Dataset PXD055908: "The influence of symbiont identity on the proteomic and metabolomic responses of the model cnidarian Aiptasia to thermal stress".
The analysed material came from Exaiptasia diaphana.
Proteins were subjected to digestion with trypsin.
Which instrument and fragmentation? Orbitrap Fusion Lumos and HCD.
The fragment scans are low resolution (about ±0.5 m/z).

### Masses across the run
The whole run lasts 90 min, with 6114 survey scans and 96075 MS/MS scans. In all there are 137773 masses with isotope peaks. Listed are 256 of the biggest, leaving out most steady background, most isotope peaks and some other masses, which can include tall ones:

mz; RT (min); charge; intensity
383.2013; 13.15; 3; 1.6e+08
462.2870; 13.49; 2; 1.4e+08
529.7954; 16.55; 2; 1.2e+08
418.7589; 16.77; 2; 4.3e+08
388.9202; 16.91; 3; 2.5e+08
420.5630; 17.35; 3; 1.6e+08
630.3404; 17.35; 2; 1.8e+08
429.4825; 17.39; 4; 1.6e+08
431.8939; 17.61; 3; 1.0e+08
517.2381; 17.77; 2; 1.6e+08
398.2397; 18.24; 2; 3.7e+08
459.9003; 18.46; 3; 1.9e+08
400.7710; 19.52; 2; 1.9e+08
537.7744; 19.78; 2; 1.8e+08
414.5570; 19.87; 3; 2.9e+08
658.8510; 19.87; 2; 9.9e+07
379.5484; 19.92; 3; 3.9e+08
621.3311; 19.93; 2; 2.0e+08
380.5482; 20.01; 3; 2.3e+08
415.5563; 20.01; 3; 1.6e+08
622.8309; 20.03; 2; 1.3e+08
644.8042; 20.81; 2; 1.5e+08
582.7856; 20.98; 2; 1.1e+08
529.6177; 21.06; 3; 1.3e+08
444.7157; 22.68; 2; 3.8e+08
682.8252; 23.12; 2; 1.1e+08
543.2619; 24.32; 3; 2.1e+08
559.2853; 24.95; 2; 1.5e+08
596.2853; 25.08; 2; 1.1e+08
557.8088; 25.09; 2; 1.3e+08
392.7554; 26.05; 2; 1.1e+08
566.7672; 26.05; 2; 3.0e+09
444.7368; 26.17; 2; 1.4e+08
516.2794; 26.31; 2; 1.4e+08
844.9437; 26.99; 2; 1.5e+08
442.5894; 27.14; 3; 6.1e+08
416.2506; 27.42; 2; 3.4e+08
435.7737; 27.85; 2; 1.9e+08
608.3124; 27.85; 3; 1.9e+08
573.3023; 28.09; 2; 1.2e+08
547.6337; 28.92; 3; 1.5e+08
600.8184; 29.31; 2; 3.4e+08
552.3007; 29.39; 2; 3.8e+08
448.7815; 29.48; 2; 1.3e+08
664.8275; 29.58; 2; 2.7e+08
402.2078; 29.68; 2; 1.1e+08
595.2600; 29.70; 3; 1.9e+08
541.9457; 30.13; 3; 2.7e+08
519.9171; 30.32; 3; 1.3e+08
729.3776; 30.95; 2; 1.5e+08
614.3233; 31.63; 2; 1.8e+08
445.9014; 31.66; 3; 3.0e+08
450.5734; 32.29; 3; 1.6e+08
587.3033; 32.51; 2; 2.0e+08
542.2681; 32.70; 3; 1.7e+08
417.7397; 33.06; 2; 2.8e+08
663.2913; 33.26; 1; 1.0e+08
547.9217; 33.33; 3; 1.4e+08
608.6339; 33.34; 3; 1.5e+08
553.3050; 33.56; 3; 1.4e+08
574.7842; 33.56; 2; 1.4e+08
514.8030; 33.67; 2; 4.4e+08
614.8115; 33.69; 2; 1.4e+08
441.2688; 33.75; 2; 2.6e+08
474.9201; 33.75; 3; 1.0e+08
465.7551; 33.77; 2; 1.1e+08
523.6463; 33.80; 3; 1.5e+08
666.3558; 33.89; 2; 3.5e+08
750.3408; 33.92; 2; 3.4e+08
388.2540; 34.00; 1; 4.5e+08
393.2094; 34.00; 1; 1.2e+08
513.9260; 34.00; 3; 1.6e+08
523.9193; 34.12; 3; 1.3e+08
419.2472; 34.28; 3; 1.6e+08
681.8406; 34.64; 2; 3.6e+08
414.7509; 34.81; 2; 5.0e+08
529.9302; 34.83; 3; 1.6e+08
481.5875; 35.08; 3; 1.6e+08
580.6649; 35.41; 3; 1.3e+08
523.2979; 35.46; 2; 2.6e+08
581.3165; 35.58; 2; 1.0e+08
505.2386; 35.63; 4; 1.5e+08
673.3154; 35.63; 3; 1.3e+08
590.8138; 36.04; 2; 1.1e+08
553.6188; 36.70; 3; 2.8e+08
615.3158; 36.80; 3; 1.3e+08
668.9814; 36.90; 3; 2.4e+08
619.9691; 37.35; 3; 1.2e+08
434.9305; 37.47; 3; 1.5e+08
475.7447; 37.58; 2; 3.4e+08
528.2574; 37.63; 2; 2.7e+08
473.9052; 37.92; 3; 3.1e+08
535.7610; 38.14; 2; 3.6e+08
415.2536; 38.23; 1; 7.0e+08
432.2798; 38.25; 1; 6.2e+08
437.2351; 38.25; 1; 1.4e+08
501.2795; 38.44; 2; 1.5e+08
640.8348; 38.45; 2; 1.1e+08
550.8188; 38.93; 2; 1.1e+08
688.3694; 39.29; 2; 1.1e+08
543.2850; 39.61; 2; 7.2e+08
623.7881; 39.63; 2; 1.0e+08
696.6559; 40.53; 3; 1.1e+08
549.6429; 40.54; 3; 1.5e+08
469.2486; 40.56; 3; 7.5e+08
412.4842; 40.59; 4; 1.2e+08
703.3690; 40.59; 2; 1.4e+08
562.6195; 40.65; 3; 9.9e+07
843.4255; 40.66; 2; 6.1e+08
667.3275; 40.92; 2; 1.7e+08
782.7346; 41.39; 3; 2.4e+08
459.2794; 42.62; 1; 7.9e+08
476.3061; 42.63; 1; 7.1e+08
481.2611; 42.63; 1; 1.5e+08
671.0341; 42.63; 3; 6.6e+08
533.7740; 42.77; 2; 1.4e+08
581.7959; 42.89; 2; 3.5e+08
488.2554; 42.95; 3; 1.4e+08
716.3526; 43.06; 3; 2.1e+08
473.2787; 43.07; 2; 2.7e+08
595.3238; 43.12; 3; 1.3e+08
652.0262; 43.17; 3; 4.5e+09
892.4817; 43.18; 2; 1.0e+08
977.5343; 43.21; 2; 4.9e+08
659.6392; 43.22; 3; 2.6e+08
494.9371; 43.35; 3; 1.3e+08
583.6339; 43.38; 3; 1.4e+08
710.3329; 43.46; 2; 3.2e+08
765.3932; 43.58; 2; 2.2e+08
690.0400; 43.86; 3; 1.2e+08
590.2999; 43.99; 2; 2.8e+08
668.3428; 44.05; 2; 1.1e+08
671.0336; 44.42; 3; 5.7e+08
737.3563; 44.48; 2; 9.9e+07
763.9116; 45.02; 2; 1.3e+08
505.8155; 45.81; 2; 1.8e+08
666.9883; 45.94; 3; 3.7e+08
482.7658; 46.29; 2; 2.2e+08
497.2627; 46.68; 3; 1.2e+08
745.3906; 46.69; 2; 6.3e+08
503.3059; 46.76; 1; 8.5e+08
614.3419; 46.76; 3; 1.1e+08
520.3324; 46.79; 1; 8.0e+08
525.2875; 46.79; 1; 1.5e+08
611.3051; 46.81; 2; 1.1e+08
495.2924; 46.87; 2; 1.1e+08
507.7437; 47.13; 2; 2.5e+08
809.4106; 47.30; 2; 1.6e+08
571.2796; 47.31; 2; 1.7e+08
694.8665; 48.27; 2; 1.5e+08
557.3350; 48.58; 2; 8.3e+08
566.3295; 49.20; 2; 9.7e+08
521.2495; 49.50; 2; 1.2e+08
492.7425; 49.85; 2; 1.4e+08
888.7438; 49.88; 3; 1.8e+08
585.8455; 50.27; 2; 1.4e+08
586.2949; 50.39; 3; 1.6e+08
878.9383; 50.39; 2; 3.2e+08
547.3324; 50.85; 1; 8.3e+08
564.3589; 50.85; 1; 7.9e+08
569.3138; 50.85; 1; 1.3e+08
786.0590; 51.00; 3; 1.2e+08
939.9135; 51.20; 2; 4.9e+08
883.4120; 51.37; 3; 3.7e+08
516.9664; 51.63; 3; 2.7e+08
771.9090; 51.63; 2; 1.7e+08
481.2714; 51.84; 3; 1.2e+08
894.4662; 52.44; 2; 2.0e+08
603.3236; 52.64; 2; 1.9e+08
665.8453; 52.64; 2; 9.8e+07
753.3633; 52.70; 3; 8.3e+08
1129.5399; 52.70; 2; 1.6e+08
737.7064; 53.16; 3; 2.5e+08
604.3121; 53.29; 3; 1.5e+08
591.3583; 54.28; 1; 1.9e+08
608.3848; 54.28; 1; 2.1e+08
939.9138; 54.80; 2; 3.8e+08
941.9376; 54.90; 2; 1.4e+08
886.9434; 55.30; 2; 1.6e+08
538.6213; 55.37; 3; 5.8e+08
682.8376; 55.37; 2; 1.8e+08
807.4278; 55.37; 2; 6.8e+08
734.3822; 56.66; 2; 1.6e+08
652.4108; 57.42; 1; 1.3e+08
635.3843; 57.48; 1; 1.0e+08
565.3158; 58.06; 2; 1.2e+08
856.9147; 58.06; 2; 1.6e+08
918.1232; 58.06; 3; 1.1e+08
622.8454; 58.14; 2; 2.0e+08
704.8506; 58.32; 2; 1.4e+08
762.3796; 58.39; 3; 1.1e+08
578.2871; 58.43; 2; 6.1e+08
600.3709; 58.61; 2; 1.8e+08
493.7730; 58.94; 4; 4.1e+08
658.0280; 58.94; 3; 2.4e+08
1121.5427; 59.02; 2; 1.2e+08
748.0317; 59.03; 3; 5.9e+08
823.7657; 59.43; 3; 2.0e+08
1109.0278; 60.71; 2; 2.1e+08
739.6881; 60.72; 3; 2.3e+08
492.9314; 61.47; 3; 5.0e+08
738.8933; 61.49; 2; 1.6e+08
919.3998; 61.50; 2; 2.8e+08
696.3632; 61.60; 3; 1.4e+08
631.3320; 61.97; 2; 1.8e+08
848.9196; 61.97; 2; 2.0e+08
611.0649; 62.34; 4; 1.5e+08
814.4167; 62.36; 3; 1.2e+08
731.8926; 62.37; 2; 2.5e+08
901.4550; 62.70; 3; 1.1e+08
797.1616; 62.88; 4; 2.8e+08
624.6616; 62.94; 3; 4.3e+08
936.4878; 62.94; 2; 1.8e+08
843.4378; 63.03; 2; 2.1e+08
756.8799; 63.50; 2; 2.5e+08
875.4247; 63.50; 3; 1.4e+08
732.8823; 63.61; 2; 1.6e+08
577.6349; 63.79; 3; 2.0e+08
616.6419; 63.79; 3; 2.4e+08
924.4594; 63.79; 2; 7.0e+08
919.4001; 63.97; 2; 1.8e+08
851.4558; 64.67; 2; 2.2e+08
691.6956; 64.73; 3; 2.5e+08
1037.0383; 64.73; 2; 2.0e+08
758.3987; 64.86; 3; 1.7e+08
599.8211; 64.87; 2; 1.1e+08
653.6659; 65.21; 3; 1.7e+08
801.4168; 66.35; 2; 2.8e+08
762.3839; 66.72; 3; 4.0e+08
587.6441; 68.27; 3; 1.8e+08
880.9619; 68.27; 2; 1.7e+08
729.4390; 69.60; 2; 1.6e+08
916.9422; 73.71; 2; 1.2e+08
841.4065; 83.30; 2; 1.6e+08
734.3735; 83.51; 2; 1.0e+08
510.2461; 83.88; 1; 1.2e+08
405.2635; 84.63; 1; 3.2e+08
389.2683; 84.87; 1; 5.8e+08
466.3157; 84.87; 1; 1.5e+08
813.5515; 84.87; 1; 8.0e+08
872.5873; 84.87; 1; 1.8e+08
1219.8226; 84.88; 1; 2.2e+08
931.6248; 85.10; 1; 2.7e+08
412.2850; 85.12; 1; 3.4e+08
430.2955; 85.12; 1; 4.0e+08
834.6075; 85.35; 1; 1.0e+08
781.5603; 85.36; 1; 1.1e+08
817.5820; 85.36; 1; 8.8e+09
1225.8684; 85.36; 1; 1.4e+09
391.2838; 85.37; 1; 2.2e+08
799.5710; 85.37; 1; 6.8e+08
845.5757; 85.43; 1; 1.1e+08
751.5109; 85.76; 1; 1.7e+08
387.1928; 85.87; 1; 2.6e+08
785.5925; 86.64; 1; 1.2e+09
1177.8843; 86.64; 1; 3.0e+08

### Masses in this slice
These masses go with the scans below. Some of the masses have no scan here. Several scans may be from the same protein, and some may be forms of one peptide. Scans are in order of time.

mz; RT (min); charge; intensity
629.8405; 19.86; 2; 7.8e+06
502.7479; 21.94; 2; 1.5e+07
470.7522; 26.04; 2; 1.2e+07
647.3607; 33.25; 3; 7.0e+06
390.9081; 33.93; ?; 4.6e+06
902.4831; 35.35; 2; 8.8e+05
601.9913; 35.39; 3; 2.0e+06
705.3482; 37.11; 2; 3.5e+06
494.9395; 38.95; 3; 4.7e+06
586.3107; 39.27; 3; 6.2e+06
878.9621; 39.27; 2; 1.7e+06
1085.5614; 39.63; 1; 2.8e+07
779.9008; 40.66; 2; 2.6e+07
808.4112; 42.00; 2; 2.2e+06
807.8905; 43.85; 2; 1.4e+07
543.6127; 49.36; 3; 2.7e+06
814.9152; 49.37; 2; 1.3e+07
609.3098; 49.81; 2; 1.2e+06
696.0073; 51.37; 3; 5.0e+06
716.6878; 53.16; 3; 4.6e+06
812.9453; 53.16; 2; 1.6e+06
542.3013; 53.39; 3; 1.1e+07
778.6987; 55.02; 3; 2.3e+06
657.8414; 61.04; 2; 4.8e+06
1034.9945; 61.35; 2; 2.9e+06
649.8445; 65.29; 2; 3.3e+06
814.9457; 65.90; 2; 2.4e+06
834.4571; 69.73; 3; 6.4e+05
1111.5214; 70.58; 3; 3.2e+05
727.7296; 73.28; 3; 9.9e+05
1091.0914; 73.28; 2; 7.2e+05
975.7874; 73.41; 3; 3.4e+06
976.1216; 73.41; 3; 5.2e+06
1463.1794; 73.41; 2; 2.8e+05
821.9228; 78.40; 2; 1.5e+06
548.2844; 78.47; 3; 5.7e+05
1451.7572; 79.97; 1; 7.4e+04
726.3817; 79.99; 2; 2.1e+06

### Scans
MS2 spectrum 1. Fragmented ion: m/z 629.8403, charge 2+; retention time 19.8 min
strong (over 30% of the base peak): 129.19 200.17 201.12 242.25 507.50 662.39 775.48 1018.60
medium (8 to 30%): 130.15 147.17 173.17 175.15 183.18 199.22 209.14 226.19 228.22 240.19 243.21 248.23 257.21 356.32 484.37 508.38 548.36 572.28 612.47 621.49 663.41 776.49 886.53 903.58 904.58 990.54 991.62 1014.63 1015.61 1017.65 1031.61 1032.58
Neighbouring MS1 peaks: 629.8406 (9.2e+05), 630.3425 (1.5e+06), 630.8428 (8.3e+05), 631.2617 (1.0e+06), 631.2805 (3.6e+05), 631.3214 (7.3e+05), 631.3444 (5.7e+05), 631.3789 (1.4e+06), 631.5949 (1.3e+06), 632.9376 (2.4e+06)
Sequence: NIQQINSNVTK
Confidence: 0.99
Interpreted peaks:
129.19  y1-H2O+
147.17  y1+
200.17  a2+
228.22  b2+
248.23  y2+
356.32  b3+
484.37  b4+
507.50  y9-H2O++
548.36  y5+
662.39  y6+
663.41  y6+ isotope
775.48  y7+
776.49  y7+ isotope
886.53  y8-NH3+
903.58  y8+
904.58  y8+ isotope
1014.63  y9-NH3+
1015.61  y9-NH3+ isotope
1031.61  y9+
1032.58  y9+ isotope

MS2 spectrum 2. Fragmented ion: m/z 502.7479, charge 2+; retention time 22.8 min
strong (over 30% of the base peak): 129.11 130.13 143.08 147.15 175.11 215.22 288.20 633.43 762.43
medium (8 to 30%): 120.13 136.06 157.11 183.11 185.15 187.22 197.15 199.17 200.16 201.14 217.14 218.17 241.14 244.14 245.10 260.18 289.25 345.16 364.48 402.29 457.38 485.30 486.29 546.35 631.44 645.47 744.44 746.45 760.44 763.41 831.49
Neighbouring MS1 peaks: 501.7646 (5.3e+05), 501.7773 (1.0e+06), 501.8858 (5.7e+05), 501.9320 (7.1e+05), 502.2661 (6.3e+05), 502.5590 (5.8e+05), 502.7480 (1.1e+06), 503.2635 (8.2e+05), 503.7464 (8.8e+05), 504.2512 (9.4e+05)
Sequence: (ac)-SETNELAAK
Confidence: 0.98
Interpreted peaks:
129.11  y1-H2O+
147.15  y1+
201.14  y2-NH3+
218.17  y2+
241.14  b2-H2O+
289.25  y3+
402.29  y4+
645.47  y6+
746.45  y7+

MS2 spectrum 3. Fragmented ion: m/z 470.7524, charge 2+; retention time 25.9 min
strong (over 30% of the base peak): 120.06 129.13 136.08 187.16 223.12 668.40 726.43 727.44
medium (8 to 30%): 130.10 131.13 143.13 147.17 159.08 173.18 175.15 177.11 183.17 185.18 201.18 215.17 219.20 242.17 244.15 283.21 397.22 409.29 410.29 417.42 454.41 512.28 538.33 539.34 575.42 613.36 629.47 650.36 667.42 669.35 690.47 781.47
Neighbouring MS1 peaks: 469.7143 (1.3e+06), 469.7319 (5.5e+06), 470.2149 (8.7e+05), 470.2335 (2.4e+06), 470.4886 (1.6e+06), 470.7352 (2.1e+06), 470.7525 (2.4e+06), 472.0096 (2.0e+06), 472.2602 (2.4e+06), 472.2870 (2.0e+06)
Sequence: TILTDSYK
Confidence: 0.95
Interpreted peaks:
129.13  y1-H2O+
136.08  Imm-Y
147.17  y1+
187.16  a2+
215.17  b2+
397.22  y3+
512.28  y4+
613.36  y5+
726.43  y6+
727.44  y6+ isotope

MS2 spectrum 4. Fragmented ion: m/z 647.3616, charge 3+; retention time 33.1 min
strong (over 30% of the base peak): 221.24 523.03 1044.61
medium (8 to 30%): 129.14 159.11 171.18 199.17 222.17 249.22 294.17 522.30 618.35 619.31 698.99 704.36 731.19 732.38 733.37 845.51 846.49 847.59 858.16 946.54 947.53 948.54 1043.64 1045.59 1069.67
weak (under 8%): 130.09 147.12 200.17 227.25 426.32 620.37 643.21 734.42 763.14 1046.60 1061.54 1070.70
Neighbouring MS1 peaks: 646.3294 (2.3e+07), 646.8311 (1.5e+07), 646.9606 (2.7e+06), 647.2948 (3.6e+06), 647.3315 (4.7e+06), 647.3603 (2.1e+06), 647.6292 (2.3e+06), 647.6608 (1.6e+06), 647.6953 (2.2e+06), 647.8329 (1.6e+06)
Sequence: LLTTEQGKPLVEAQGEVK
Confidence: 0.60
Interpreted peaks:
129.14  y1-H2O+
147.12  y1+
199.17  a2+
227.25  b2+
1069.67  y10+
1070.70  y10+ isotope

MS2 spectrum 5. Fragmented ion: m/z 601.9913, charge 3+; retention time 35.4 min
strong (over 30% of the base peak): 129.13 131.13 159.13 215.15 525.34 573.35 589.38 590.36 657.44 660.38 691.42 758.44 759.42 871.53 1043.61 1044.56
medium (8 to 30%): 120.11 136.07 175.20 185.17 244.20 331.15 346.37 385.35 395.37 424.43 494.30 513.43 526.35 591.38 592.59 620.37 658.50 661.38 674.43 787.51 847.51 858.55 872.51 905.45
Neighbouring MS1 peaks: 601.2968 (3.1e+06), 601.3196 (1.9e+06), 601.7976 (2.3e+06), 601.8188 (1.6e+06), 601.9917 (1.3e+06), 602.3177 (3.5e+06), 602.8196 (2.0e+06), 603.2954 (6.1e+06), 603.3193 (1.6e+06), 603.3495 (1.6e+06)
Sequence: HVSPAGAAVGVALTPEEAK
Confidence: 0.90
Interpreted peaks:
129.13  y1-H2O+
346.37  b8++
424.43  b10++
573.35  y5+
620.37  b7+
674.43  y6+
691.42  b8+
787.51  y7+
847.51  b10+
858.55  y8+

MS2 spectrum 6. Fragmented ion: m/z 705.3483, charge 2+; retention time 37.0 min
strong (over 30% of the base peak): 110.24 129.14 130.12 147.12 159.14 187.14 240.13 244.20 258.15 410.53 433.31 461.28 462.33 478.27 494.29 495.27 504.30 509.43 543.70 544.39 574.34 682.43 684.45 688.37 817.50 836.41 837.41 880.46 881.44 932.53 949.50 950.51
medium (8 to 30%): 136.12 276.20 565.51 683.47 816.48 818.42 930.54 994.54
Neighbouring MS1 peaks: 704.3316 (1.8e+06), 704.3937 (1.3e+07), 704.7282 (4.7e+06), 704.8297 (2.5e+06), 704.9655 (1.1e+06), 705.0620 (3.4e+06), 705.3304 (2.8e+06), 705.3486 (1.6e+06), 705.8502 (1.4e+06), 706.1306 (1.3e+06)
Sequence: (pyro)-QLVHLGGEDTTEK
Confidence: 0.99
Interpreted peaks:
110.24  Imm-H
129.14  y1-H2O+
147.12  y1+
276.20  y2+
433.31  a4+
461.28  b4+
462.33  b4+ isotope
478.27  y4+
543.70  y10++
574.34  b5+
688.37  b7+
817.50  b8+
836.41  y8+
837.41  y8+ isotope
932.53  b9+
949.50  y9+
950.51  y9+ isotope

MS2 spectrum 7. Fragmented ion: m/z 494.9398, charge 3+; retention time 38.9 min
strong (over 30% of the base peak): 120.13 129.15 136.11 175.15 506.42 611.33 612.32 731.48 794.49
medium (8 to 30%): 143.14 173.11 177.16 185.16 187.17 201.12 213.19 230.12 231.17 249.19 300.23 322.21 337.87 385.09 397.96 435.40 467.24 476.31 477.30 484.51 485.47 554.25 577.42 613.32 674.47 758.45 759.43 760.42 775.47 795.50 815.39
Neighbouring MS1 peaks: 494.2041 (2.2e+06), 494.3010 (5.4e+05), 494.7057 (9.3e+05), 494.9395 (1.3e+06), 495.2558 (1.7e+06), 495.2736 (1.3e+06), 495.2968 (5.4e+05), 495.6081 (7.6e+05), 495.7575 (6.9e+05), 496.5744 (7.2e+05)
Sequence: no reliable match

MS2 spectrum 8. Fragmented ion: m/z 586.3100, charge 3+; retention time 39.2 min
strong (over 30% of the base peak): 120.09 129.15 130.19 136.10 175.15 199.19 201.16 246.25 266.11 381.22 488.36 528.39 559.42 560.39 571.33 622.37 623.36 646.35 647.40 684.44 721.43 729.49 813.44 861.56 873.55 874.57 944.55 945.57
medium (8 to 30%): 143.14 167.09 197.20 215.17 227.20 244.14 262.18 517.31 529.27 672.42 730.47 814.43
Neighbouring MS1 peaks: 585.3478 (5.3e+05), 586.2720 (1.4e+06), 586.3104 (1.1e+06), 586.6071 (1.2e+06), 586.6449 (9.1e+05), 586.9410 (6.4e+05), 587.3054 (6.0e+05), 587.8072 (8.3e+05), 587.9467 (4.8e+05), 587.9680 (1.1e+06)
Sequence: KANAGELEAGSGLAELAR
Confidence: 0.99
Interpreted peaks:
175.15  y1+
246.25  y2+
488.36  y4+
559.42  y5+
560.39  y5+ isotope
571.33  b6+
672.42  y6+
684.44  b7+
729.49  y7+
813.44  b8+
814.43  b8+ isotope
873.55  y9+
944.55  y10+

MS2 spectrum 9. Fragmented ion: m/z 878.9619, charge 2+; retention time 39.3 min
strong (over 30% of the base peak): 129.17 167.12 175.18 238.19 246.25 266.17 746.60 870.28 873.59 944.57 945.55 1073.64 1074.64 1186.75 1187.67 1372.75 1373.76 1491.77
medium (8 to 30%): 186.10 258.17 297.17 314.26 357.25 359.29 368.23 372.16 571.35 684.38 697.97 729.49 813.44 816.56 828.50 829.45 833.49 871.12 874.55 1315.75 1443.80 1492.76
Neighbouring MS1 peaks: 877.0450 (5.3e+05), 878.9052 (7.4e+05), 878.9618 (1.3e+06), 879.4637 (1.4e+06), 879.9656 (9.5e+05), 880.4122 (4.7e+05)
Same neutral mass as scan 8, at another charge and at about the same time. Shared peaks include that scan's b6+, b7+, b8+, y1+, y2+, y7+, y9+ and y10+.
Sequence: KANAGELEAGSGLAELAR
Confidence: 0.99
Interpreted peaks:
175.18  y1+
246.25  y2+
297.17  b3-NH3+
314.26  b3+
357.25  a4+
359.29  y3+
368.23  b4-NH3+
571.35  b6+
684.38  b7+
729.49  y7+
813.44  b8+
816.56  y8+
870.28  precursor-H2O++
873.59  y9+
874.55  y9+ isotope
944.57  y10+
945.55  y10+ isotope
1073.64  y11+
1074.64  y11+ isotope
1186.75  y12+
1187.67  y12+ isotope
1315.75  y13+
1372.75  y14+
1373.76  y14+ isotope
1443.80  y15+

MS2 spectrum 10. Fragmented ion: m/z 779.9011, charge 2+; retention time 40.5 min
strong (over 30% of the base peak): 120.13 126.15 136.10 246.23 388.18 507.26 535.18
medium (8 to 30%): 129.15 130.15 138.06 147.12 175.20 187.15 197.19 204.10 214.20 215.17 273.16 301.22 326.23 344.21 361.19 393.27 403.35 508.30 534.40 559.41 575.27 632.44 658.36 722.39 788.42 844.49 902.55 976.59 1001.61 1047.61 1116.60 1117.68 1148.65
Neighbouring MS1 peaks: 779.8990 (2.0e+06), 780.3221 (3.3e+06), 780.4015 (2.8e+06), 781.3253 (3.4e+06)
Sequence: LTEVDVDEVGVGGAAK
Confidence: 0.99
Interpreted peaks:
129.15  y1-H2O+
147.12  y1+
187.15  a2+
197.19  b2-H2O+
215.17  b2+
326.23  b3-H2O+
344.21  b3+
403.35  y5+
559.41  y7+
658.36  y8+
902.55  y10+
1001.61  y11+
1116.60  y12+
1117.68  y12+ isotope

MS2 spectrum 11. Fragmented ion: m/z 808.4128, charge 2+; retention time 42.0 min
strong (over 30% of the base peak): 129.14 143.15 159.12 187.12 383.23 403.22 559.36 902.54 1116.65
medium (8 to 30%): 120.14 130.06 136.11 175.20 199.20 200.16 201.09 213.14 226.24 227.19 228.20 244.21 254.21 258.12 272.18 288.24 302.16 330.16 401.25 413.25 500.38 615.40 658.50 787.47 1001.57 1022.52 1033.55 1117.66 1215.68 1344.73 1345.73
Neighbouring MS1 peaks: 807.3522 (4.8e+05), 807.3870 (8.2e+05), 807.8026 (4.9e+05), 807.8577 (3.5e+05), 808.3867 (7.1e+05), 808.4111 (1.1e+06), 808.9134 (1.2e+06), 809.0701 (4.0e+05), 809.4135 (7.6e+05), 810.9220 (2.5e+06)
Against scan 10, this peptide measures about 57.02 Da heavier. The peaks in common include scan 10's y5+, y7+, y8+, y10+, y11+ and y12+. Moved by the same mass: that scan's b2+ to 272.18, b3+ to 401.25.
Sequence: (cam)-LTEVDVDEVGVGGAAK
Confidence: 0.65
Interpreted peaks:
129.14  y1-H2O+
143.15  a1+
201.09  y2-NH3+
244.21  a2+
254.21  b2-H2O+
272.18  b2+
383.23  b3-H2O+
401.25  b3+
403.22  y5+
500.38  b4+
559.36  y7+
615.40  b5+
658.50  y8+
787.47  y9+
902.54  y10+
1001.57  y11+
1116.65  y12+
1117.66  y12+ isotope
1215.68  y13+
1344.73  y14+
1345.73  y14+ isotope

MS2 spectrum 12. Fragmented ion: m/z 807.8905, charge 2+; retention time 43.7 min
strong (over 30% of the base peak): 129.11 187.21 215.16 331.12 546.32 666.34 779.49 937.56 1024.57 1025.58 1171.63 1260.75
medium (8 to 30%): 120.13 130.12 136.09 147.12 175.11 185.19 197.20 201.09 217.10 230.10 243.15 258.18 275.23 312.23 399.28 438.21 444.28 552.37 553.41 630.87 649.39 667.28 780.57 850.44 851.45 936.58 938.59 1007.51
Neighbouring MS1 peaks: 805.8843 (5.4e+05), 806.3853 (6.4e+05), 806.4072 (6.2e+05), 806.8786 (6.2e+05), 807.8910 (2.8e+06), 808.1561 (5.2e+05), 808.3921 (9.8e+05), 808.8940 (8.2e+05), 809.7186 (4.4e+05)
Sequence: LTDNFSSALNNYQK
Confidence: 0.99
Interpreted peaks:
120.13  Imm-F
129.11  y1-H2O+
136.09  Imm-Y
147.12  y1+
187.21  a2+
197.20  b2-H2O+
215.16  b2+
258.18  y2-NH3+
275.23  y2+
312.23  b3-H2O+
438.21  y3+
444.28  b4+
552.37  y4+
649.39  y5-NH3+
666.34  y5+
667.28  y5+ isotope
779.49  y6+
780.57  y6+ isotope
850.44  y7+
851.45  y7+ isotope
937.56  y8+
938.59  y8+ isotope
1007.51  y9-NH3+
1024.57  y9+
1025.58  y9+ isotope
1171.63  y10+

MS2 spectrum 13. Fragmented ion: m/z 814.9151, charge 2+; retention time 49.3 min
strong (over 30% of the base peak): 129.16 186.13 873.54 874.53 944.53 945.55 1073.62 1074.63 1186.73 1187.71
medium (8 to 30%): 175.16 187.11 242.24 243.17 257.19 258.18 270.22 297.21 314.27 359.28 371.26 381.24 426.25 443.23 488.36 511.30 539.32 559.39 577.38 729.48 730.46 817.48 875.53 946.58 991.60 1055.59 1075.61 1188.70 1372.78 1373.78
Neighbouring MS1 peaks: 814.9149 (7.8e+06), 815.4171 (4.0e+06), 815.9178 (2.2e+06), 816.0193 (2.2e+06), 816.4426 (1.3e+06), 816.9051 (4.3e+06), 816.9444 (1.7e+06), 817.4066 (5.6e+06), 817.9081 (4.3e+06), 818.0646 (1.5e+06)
Against scan 8, the neutral mass is about 128.09 Da lighter. Recurring here: that scan's y1+, y4+, y5+, y7+, y9+ and y10+. Moved by the same mass: scan 8's b6+ to 443.23 (b5+ here).
Sequence: ANAGELEAGSGLAELAR
Confidence: 0.99
Interpreted peaks:
175.16  y1+
186.13  b2+
257.19  b3+
297.21  b4-NH3+
314.27  b4+
359.28  y3+
426.25  b5-NH3+
443.23  b5+
488.36  y4+
539.32  b6-NH3+
559.39  y5+
729.48  y7+
730.46  y7+ isotope
873.54  y9+
874.53  y9+ isotope
944.53  y10+
945.55  y10+ isotope
1055.59  y11-H2O+
1073.62  y11+
1074.63  y11+ isotope
1186.73  y12+
1187.71  y12+ isotope
1372.78  y14+
1373.78  y14+ isotope

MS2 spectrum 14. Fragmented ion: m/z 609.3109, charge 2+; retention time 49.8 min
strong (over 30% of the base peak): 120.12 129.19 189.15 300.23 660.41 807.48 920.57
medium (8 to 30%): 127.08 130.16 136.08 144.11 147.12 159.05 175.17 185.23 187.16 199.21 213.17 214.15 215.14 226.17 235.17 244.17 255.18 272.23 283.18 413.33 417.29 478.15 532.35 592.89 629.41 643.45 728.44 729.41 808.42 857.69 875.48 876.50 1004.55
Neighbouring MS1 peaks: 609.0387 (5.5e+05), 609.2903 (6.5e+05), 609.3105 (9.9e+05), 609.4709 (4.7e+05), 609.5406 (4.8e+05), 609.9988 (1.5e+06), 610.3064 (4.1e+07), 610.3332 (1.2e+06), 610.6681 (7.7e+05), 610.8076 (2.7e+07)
Sequence: GGVEFVDEIPR
Confidence: 0.95
Interpreted peaks:
120.12  Imm-F
175.17  y1+
214.15  b3+
255.18  y2-NH3+
272.23  y2+
629.41  y5+
728.44  y6+
875.48  y7+
876.50  y7+ isotope
1004.55  y8+

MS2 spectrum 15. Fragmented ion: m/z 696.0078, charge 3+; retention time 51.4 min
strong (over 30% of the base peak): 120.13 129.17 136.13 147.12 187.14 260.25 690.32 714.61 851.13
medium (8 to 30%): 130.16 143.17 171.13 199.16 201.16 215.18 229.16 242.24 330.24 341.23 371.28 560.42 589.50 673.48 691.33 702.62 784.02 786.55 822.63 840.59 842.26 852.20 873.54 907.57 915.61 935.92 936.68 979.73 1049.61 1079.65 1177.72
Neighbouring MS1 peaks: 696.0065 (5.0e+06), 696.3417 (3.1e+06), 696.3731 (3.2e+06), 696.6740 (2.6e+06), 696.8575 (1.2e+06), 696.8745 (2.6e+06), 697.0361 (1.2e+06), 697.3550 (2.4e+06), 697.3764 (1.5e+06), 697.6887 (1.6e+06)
Sequence: QSGLGSEGGPHGIDEYLELK
Confidence: 0.99
Interpreted peaks:
129.17  y1-H2O+
136.13  Imm-Y
147.12  y1+
199.16  b2-NH3+
242.24  y2-H2O+
260.25  y2+
330.24  b7++
371.28  y3-H2O+
589.50  b13++
690.32  precursor-H2O+++
702.62  b15-H2O++
714.61  y13++
784.02  b16-H2O++
822.63  y15++
840.59  b17-H2O++
851.13  y16++
907.57  y17++
935.92  y18++
979.73  y19++
1079.65  y9+
1177.72  b13+

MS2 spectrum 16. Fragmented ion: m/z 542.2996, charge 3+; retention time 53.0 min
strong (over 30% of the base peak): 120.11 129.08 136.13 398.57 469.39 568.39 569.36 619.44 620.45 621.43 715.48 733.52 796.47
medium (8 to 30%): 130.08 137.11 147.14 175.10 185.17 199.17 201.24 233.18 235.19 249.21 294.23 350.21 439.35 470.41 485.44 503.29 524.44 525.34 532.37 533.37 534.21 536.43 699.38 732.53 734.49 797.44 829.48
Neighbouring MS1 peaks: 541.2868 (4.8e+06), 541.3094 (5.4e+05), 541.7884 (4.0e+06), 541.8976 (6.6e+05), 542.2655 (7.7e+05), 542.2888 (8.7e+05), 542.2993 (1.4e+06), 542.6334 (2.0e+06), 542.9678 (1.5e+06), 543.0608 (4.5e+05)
Sequence: RQIAVFNPYIEFK
Confidence: 0.99
Interpreted peaks:
120.11  Imm-F
129.08  a1+ or y1-H2O+
136.13  Imm-Y
147.14  y1+
235.19  b4++
294.23  y2+
398.57  y6++
469.39  b4+
470.41  b4+ isotope
568.39  b5+
569.36  b5+ isotope
699.38  y5+
715.48  b6+
796.47  y6+
797.44  y6+ isotope
829.48  b7+

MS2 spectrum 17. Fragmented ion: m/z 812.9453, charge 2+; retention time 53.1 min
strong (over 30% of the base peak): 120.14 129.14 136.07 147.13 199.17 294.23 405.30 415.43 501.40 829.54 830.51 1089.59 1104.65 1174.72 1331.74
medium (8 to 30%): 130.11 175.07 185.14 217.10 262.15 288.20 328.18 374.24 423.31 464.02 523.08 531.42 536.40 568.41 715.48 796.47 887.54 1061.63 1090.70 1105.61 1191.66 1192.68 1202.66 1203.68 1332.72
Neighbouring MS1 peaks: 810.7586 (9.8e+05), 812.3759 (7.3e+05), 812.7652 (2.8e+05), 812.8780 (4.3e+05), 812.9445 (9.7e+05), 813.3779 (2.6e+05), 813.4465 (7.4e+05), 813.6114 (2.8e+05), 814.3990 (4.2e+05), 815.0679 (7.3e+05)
Same neutral mass as scan 16, in a different charge state and at about the same time. Shared peaks include scan 16's b5+, b6+, b7+, y1+, y2+ and y6+.
Sequence: RQIAVFNPYIEFK
Confidence: 0.99
Interpreted peaks:
120.14  Imm-F
129.14  a1+ or y1-H2O+
136.07  Imm-Y
147.13  y1+
294.23  y2+
415.43  b7++
423.31  y3+
464.02  b8++
536.40  y4+
568.41  b5+
715.48  b6+
796.47  y6+
829.54  b7+
830.51  b7+ isotope
1061.63  a9+
1089.59  b9+
1090.70  b9+ isotope
1202.66  b10+
1203.68  b10+ isotope
1331.74  b11+
1332.72  b11+ isotope

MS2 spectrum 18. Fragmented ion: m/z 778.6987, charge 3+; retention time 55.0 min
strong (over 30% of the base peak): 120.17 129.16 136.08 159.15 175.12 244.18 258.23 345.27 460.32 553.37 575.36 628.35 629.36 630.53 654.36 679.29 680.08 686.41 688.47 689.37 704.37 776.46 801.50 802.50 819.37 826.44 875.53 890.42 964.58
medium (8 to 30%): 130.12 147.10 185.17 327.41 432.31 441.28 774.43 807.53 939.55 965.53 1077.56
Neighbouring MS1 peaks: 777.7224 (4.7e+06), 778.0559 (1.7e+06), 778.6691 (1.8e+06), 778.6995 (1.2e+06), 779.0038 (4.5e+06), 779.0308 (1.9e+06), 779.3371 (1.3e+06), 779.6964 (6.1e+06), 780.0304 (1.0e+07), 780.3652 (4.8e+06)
Sequence: HSSQLTGDLSDNDYLLDDGIR
Confidence: 0.99
Interpreted peaks:
136.08  Imm-Y
175.12  y1+
327.41  y3-H2O+ or b6++
345.27  y3+
460.32  y4+
553.37  b5+
575.36  y5+
628.35  b12++
654.36  b6+
688.47  y6+
689.37  y6+ isotope
801.50  y7+
802.50  y7+ isotope
826.44  b8+
939.55  b9+
964.58  y8+
965.53  y8+ isotope

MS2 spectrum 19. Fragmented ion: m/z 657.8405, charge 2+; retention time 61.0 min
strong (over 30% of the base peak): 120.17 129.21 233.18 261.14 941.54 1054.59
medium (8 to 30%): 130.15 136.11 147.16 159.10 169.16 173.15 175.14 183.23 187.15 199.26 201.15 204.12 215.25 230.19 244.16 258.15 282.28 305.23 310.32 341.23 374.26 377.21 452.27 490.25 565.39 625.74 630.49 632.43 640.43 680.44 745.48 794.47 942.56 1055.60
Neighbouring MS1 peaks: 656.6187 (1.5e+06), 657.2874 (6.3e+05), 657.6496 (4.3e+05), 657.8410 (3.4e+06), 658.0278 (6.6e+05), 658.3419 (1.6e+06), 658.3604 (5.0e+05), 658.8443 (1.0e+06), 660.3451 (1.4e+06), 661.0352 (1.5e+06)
Sequence: M(ox)IIFNDIFTGK
Confidence: 0.99
Interpreted peaks:
120.17  Imm-F
129.21  y1-H2O+
147.16  y1+
187.15  y2-NH3+
204.12  y2+
233.18  a2+
244.16  b2-NH3+
261.14  b2+
305.23  y3+
374.26  b3+
452.27  y4+
565.39  y5+
680.44  y6+
794.47  y7+
941.54  y8+
942.56  y8+ isotope
1054.59  y9+
1055.60  y9+ isotope

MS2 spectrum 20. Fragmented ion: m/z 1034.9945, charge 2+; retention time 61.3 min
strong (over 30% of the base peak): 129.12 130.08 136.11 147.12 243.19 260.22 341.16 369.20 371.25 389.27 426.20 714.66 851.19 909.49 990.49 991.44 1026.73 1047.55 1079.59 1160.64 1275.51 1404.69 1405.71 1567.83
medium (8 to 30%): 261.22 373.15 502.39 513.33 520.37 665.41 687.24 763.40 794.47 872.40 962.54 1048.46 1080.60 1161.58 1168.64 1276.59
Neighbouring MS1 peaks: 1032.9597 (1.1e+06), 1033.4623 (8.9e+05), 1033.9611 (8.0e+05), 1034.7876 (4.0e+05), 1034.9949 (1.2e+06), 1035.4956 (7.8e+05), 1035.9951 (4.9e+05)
Compared with scan 15, the neutral mass is about 17.03 Da lighter. The peaks in common include that scan's y1+, y2+, y9+, y13++ and y16++. Shifted by that mass: that scan's b13+ to 1160.64.
Sequence: (pyro)-QSGLGSEGGPHGIDEYLELK
Confidence: 0.99
Interpreted peaks:
129.12  y1-H2O+
136.11  Imm-Y
147.12  y1+
243.19  y2-NH3+
260.22  y2+
341.16  a4+
369.20  b4+
371.25  y3-H2O+
389.27  y3+
426.20  b5+
502.39  y4+
513.33  b6+
665.41  y5+
714.66  y13++
794.47  y6+
851.19  y16++
909.49  y7+
990.49  b11+
991.44  b11+ isotope
1047.55  b12+
1048.46  b12+ isotope
1079.59  y9+
1080.60  y9+ isotope
1160.64  b13+
1161.58  b13+ isotope
1275.51  b14+
1276.59  b14+ isotope
1404.69  b15+
1405.71  b15+ isotope
1567.83  b16+

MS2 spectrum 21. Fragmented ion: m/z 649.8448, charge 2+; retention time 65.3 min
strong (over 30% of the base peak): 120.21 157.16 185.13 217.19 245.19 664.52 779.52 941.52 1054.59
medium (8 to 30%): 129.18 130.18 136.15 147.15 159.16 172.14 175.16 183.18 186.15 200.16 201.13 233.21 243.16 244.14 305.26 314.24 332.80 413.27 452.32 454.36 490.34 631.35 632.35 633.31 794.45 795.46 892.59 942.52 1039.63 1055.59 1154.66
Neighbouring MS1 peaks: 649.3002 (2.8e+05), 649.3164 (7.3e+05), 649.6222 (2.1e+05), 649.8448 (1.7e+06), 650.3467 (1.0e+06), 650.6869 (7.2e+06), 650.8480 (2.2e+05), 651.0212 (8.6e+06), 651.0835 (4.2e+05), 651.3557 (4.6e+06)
Against scan 19, this peptide measures about 15.99 Da lighter. Recurring here: that scan's y1+, y3+, y4+, y7+, y8+ and y9+. Shifted by that mass: scan 19's b2+ to 245.19.
Sequence: MIIFNDIFTGK
Confidence: 0.99
Interpreted peaks:
120.21  Imm-F
129.18  y1-H2O+
147.15  y1+
217.19  a2+
245.19  b2+
305.26  y3+
452.32  y4+
794.45  y7+
795.46  y7+ isotope
941.52  y8+
942.52  y8+ isotope
1054.59  y9+
1055.59  y9+ isotope

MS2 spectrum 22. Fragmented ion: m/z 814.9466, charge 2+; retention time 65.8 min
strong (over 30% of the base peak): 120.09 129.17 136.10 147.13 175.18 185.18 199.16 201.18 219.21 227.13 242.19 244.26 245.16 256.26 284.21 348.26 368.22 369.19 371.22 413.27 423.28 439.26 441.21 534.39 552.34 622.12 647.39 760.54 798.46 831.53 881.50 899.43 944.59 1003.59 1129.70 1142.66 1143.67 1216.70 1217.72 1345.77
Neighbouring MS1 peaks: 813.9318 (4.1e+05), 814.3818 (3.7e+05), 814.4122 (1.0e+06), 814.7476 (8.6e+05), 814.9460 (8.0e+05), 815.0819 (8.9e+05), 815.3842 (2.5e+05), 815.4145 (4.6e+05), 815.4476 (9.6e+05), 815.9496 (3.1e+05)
Sequence: (ac)-AAVESGQLALLSVSNK
Confidence: 0.99
Interpreted peaks:
129.17  y1-H2O+
147.13  y1+
185.18  b2+
256.26  a3+
284.21  b3+
348.26  y3+
413.27  b4+
534.39  y5+
647.39  y6+
760.54  y7+
798.46  b8+
831.53  y8+
944.59  y9+
1129.70  y11+
1216.70  y12+
1217.72  y12+ isotope
1345.77  y13+

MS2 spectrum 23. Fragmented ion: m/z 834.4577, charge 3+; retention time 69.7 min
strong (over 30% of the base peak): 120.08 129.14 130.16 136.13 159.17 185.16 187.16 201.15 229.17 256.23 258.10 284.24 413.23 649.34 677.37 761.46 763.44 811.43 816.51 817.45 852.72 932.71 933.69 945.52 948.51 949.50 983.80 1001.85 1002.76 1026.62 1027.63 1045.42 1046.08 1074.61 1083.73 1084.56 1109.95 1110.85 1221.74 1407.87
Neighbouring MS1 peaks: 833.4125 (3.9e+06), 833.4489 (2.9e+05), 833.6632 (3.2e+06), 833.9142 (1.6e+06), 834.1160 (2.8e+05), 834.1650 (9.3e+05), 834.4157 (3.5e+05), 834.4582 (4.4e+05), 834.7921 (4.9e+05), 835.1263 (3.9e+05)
Relative to scan 22, this peptide measures about 872.47 Da heavier. The peaks in common include scan 22's b2+, b3+ and b4+.
Sequence: (ac)-AAVESGQLALLSVSNKQGLVEFAK
Confidence: 0.90
Interpreted peaks:
120.08  Imm-F
129.14  y1-H2O+
185.16  b2+
256.23  a3+
284.24  b3+
413.23  b4+
649.34  y18+++
763.44  y7+
817.45  y15++
852.72  y16++
1001.85  y19++
1045.42  y20++
1109.95  y21++

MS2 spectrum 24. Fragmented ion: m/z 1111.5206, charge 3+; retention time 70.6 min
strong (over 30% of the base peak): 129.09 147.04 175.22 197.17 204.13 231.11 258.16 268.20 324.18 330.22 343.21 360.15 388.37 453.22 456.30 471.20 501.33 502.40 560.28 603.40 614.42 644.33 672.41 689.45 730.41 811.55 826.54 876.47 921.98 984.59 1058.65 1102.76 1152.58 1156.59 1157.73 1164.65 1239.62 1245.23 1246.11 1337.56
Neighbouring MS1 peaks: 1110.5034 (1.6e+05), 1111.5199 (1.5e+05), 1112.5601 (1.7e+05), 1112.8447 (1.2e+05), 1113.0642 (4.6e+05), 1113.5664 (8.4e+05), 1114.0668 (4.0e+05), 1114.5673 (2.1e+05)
Sequence: TEEEAVAIANSTTSGLAGYFYSQDHSQIWR via the M+1 peak
Confidence: 0.90
Interpreted peaks:
175.22  y1+
231.11  b2+
343.21  y2-H2O+
360.15  b3+
456.30  y3-H2O+
471.20  b4-H2O+ or y7++
560.28  b5+
672.41  y17+++ or y5-NH3+
689.45  y5+
730.41  b7+
826.54  y6+
1058.65  y18++
1152.58  y20++
1156.59  y9+
1157.73  y9+ isotope
1245.23  y22++
1337.56  y24++

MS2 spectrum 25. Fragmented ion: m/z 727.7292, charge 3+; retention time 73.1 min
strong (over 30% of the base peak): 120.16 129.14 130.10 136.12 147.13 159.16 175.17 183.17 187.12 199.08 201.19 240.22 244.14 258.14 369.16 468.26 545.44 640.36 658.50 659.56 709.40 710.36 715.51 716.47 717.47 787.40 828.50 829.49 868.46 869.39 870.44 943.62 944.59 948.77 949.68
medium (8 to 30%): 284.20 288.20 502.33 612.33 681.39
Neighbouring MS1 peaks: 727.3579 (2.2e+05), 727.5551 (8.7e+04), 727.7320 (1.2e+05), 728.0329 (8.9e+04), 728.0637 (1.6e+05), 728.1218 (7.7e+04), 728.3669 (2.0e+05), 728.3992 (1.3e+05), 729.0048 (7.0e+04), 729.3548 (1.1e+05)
Sequence: EGVTVPDAVEQIDIGGVTLLR
Confidence: 0.99
Interpreted peaks:
159.16  a2+
175.17  y1+
187.12  b2+
258.14  a3+
288.20  y2+
468.26  b5-H2O+
502.33  y4+
658.50  y6+
681.39  b7-NH3+
715.51  y7+
828.50  y8+
868.46  b9+
943.62  y9+
944.59  y9+ isotope
948.77  y18++

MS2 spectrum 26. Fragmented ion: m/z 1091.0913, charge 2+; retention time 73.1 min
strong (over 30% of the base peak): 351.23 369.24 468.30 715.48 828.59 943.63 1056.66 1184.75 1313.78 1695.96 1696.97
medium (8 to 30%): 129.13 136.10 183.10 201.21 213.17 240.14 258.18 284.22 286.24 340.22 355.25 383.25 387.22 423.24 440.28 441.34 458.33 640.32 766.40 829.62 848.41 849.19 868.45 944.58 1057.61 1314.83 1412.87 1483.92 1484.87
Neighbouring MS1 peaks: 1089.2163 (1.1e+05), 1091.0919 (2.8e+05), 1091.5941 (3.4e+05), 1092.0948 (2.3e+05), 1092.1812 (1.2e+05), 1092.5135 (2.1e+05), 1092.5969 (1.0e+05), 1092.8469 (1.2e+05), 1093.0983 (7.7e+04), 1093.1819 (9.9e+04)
Same neutral mass as scan 25, at another charge and at about the same time. Shared peaks include scan 25's b9+, y7+, y8+ and y9+.
Sequence: EGVTVPDAVEQIDIGGVTLLR
Confidence: 0.99
Interpreted peaks:
258.18  a3+
286.24  b3+
369.24  b4-H2O+
383.25  y3-H2O+
387.22  b4+
458.33  a5+
468.30  b5-H2O+
715.48  y7+
828.59  y8+
829.62  y8+ isotope
848.41  y16++
868.45  b9+
943.63  y9+
944.58  y9+ isotope
1056.66  y10+
1057.61  y10+ isotope
1184.75  y11+
1313.78  y12+
1314.83  y12+ isotope
1412.87  y13+
1483.92  y14+
1484.87  y14+ isotope
1695.96  y16+
1696.97  y16+ isotope

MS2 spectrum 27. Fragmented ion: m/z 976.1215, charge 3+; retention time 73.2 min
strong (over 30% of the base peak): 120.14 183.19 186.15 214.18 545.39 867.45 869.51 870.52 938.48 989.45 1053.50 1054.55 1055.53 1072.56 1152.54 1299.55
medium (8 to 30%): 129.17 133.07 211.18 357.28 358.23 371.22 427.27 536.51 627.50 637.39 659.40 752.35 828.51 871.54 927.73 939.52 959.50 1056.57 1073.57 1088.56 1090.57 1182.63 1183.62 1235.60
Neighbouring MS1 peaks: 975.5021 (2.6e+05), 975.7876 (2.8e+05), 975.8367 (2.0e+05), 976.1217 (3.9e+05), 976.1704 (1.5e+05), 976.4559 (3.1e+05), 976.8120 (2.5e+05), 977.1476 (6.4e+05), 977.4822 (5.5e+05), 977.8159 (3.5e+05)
Sequence: ESIDLETGNLLAC(cam)PIFVDADDTGM(ox)NAK via the M+1 peak
Confidence: 0.90
Interpreted peaks:
120.14  Imm-F
129.17  y1-H2O+
427.27  b4-H2O+
637.39  y6+
659.40  a6+
752.35  y7+
867.45  y8+
927.73  y17++
938.48  y9+
939.52  y9+ isotope
959.50  b9+
1053.50  y10+
1054.55  b10-H2O+
1055.53  b10-H2O+ isotope
1072.56  b10+
1073.57  b10+ isotope
1152.54  y11+
1299.55  y12+

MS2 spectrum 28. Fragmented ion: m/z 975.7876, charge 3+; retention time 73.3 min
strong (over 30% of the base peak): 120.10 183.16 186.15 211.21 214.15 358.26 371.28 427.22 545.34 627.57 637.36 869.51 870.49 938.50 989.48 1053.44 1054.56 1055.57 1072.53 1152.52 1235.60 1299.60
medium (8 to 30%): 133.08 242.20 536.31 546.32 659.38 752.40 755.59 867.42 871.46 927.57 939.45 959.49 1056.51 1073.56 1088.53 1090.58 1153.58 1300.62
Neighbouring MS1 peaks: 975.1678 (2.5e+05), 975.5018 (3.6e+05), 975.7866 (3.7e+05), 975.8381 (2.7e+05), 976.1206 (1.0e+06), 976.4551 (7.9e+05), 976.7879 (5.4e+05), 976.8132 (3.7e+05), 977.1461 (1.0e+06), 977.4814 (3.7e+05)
Sequence: ESIDLETGNLLAC(cam)PIFVDADDTGM(ox)NAK
Confidence: 0.90
Interpreted peaks:
120.10  Imm-F
427.22  b4-H2O+
536.31  y5+
637.36  y6+
659.38  a6+
752.40  y7+
755.59  y14++
867.42  y8+
927.57  y17++
938.50  y9+
939.45  y9+ isotope
959.49  b9+
1053.44  y10+
1054.56  b10-H2O+
1055.57  b10-H2O+ isotope
1072.53  b10+
1073.56  b10+ isotope
1152.52  y11+
1153.58  y11+ isotope
1299.60  y12+
1300.62  y12+ isotope

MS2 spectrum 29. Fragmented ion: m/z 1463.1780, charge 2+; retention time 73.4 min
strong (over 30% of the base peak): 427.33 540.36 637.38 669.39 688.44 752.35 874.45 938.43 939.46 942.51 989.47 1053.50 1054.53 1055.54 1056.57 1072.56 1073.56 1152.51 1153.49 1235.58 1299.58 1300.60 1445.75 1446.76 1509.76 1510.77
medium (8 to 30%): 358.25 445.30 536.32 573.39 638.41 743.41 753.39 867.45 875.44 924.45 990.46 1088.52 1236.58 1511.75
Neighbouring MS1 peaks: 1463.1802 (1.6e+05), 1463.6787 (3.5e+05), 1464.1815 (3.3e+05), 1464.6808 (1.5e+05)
Same neutral mass as scan 28, in a different charge state and at about the same time. Recurring here: scan 28's y5+, y6+, y7+, y8+, y9+, y10+, y11+ and y12+.
Sequence: ESIDLETGNLLAC(cam)PIFVDADDTGM(ox)NAK
Confidence: 0.90
Interpreted peaks:
445.30  b4+
536.32  y5+
540.36  b5-H2O+
637.38  y6+
638.41  y6+ isotope
669.39  b6-H2O+
752.35  y7+
753.39  y7+ isotope
867.45  y8+
938.43  y9+
939.46  y9+ isotope
942.51  b9-NH3+
1053.50  y10+
1054.53  b10-H2O+
1055.54  b10-H2O+ isotope
1072.56  b10+
1073.56  b10+ isotope
1152.51  y11+
1299.58  y12+
1509.76  y14+

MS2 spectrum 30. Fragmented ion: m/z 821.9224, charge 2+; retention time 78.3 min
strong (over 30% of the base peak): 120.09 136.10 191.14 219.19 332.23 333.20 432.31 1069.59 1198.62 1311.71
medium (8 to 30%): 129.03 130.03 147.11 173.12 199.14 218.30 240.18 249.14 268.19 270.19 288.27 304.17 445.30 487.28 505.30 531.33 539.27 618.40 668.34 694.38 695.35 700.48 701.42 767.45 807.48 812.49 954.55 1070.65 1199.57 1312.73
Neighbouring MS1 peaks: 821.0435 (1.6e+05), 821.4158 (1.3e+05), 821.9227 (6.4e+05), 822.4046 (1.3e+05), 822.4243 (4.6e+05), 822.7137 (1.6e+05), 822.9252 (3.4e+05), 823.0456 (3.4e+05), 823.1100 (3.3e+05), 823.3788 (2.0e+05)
Sequence: M(ox)ALLEDFLYVVDAK
Confidence: 0.99
Interpreted peaks:
129.03  y1-H2O+
136.10  Imm-Y
147.11  y1+
191.14  a2+
218.30  y2+
219.19  b2+
304.17  a3+
332.23  b3+
432.31  y4+
445.30  b4+
531.33  y5+
694.38  y6+
695.35  y6+ isotope
807.48  y7+
954.55  y8+
1069.59  y9+
1070.65  y9+ isotope
1198.62  y10+
1199.57  y10+ isotope
1311.71  y11+
1312.73  y11+ isotope

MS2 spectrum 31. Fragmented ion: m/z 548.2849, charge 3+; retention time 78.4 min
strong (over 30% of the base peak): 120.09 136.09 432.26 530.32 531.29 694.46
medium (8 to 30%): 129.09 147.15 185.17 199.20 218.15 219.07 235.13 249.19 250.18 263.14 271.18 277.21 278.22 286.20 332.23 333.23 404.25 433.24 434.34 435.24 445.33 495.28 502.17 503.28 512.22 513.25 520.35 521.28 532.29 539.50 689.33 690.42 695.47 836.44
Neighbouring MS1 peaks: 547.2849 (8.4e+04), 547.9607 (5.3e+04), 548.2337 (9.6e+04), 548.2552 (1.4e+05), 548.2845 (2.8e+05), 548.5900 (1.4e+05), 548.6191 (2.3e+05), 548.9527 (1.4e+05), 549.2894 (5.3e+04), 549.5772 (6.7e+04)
Same neutral mass as scan 30, in a different charge state and at about the same time. Recurring here: that scan's b3+, b4+, y1+, y2+, y4+, y5+ and y6+.
Sequence: M(ox)ALLEDFLYVVDAK
Confidence: 0.99
Interpreted peaks:
120.09  Imm-F
129.09  y1-H2O+
136.09  Imm-Y
147.15  y1+
218.15  y2+
332.23  b3+
333.23  y3+
404.25  y7++
432.26  y4+
445.33  b4+
531.29  y5+
532.29  y5+ isotope
689.33  b6+
694.46  y6+
695.47  y6+ isotope
836.44  b7+

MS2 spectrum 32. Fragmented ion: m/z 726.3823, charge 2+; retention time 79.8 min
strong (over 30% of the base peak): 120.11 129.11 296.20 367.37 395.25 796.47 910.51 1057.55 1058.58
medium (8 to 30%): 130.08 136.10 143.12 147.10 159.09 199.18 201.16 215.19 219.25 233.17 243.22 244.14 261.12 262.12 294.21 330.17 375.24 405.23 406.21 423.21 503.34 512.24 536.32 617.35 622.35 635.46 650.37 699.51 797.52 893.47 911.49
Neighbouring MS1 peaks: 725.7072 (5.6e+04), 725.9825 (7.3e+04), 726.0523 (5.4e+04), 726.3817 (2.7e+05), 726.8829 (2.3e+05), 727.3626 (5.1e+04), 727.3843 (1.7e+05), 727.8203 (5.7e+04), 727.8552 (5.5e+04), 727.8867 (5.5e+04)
Against scan 17, the neutral mass is about 173.13 Da lighter. The peaks in common include scan 17's y1+, y2+, y3+, y4+ and y6+. Shifted by that mass: scan 17's b5+ to 395.25 (b4+ here).
Sequence: (pyro)-QIAVFNPYIEFK
Confidence: 0.99
Interpreted peaks:
120.11  Imm-F
129.11  y1-H2O+
136.10  Imm-Y
147.10  y1+
294.21  y2+
296.20  b3+
395.25  b4+
405.23  y3-H2O+
423.21  y3+
536.32  y4+
699.51  y5+
796.47  y6+
797.52  y6+ isotope
893.47  y7-NH3+
910.51  y7+
911.49  y7+ isotope
1057.55  y8+
1058.58  y8+ isotope

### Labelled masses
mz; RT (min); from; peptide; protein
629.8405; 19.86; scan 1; NIQQINSNVTK; t-SNARE coiled-coil homology domain-containing protein (A0A913XEF1)
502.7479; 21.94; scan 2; (ac)-SETNELAAK; EF-hand domain-containing protein (A0A913XUA2)
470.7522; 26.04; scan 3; TILTDSYK; TCTP domain-containing protein (A0A913XZR7)
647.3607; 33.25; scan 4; LLTTEQGKPLVEAQGEVK (uncertain); Succinate-semialdehyde dehydrogenase (A0A913YNU7), if the peptide is right
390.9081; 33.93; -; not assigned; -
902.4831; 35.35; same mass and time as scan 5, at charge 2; HVSPAGAAVGVALTPEEAK; Bifunctional purine biosynthesis protein ATIC (A0A913XYF0)
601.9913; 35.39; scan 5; HVSPAGAAVGVALTPEEAK; Bifunctional purine biosynthesis protein ATIC (A0A913XYF0)
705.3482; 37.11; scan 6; (pyro)-QLVHLGGEDTTEK; t-SNARE coiled-coil homology domain-containing protein (A0A913XEF1)
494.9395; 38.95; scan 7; not assigned; -
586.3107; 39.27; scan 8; KANAGELEAGSGLAELAR; EF-hand domain-containing protein (A0A913XUA2)
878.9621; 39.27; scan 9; KANAGELEAGSGLAELAR; EF-hand domain-containing protein (A0A913XUA2)
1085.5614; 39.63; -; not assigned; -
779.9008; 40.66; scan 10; LTEVDVDEVGVGGAAK; EF-hand domain-containing protein (A0A913XUA2)
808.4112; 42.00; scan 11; (cam)-LTEVDVDEVGVGGAAK (uncertain); EF-hand domain-containing protein (A0A913XUA2), if the peptide is right
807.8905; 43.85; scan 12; LTDNFSSALNNYQK; t-SNARE coiled-coil homology domain-containing protein (A0A913XEF1)
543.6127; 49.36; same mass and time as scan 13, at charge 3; ANAGELEAGSGLAELAR; EF-hand domain-containing protein (A0A913XUA2)
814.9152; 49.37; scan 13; ANAGELEAGSGLAELAR; EF-hand domain-containing protein (A0A913XUA2)
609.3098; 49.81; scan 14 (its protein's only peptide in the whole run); GGVEFVDEIPR; Luciferin 4-monooxygenase (A0A913WZZ0) (rests on one peptide)
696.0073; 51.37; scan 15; QSGLGSEGGPHGIDEYLELK; Succinate-semialdehyde dehydrogenase (A0A913YNU7)
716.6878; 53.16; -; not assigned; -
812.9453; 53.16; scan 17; RQIAVFNPYIEFK; EF-hand domain-containing protein (A0A913XUA2)
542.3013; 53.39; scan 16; RQIAVFNPYIEFK; EF-hand domain-containing protein (A0A913XUA2)
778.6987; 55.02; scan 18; HSSQLTGDLSDNDYLLDDGIR; Uncharacterized protein (A0A913YVT8)
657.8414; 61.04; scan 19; M(ox)IIFNDIFTGK; TCTP domain-containing protein (A0A913XZR7)
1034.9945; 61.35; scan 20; (pyro)-QSGLGSEGGPHGIDEYLELK; Succinate-semialdehyde dehydrogenase (A0A913YNU7)
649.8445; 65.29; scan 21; MIIFNDIFTGK; TCTP domain-containing protein (A0A913XZR7)
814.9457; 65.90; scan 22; (ac)-AAVESGQLALLSVSNK; Bifunctional purine biosynthesis protein ATIC (A0A913XYF0)
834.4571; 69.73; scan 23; (ac)-AAVESGQLALLSVSNKQGLVEFAK; Bifunctional purine biosynthesis protein ATIC (A0A913XYF0)
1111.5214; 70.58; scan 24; TEEEAVAIANSTTSGLAGYFYSQDHSQIWR via the M+1 peak; Succinate-semialdehyde dehydrogenase (A0A913YNU7)
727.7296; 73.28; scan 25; EGVTVPDAVEQIDIGGVTLLR; Bifunctional purine biosynthesis protein ATIC (A0A913XYF0)
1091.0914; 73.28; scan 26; EGVTVPDAVEQIDIGGVTLLR; Bifunctional purine biosynthesis protein ATIC (A0A913XYF0)
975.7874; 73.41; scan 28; ESIDLETGNLLAC(cam)PIFVDADDTGM(ox)NAK; TCTP domain-containing protein (A0A913XZR7)
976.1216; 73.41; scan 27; ESIDLETGNLLAC(cam)PIFVDADDTGM(ox)NAK via the M+1 peak; TCTP domain-containing protein (A0A913XZR7)
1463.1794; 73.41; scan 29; ESIDLETGNLLAC(cam)PIFVDADDTGM(ox)NAK; TCTP domain-containing protein (A0A913XZR7)
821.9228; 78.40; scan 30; M(ox)ALLEDFLYVVDAK; TCTP domain-containing protein (A0A913XZR7)
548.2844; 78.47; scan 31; M(ox)ALLEDFLYVVDAK; TCTP domain-containing protein (A0A913XZR7)
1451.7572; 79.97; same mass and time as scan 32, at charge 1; (pyro)-QIAVFNPYIEFK; EF-hand domain-containing protein (A0A913XUA2)
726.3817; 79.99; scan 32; (pyro)-QIAVFNPYIEFK; EF-hand domain-containing protein (A0A913XUA2)

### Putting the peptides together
- Scans 1, 6 and 12: 3 peptides of t-SNARE coiled-coil homology domain-containing protein (A0A913XEF1). These scans cover residues 29-39, 77-89 and 99-112 of its 277 residues.
- Scans 2, 8, 9, 10, 13, 16, 17 and 32: 6 peptides of EF-hand domain-containing protein (A0A913XUA2). These scans cover residues 2-10, 26-38 and 110-143 of its 193 residues. Scan 11 may belong here too.
- Scans 3, 19, 21, 27, 28, 29, 30 and 31: 4 peptides of TCTP domain-containing protein (A0A913XZR7). These scans cover residues 1-33 and 155-181 of its 194 residues.
- Scans 5, 22, 23, 25 and 26: 4 peptides of Bifunctional purine biosynthesis protein ATIC (A0A913XYF0). These scans cover residues 2-25, 116-136 and 270-288 of its 595 residues.
- Scans 15, 20 and 24: 2 peptides of Succinate-semialdehyde dehydrogenase (A0A913YNU7). These scans cover residues 411-440 and 469-488 of its 497 residues. Scan 4 may belong here too.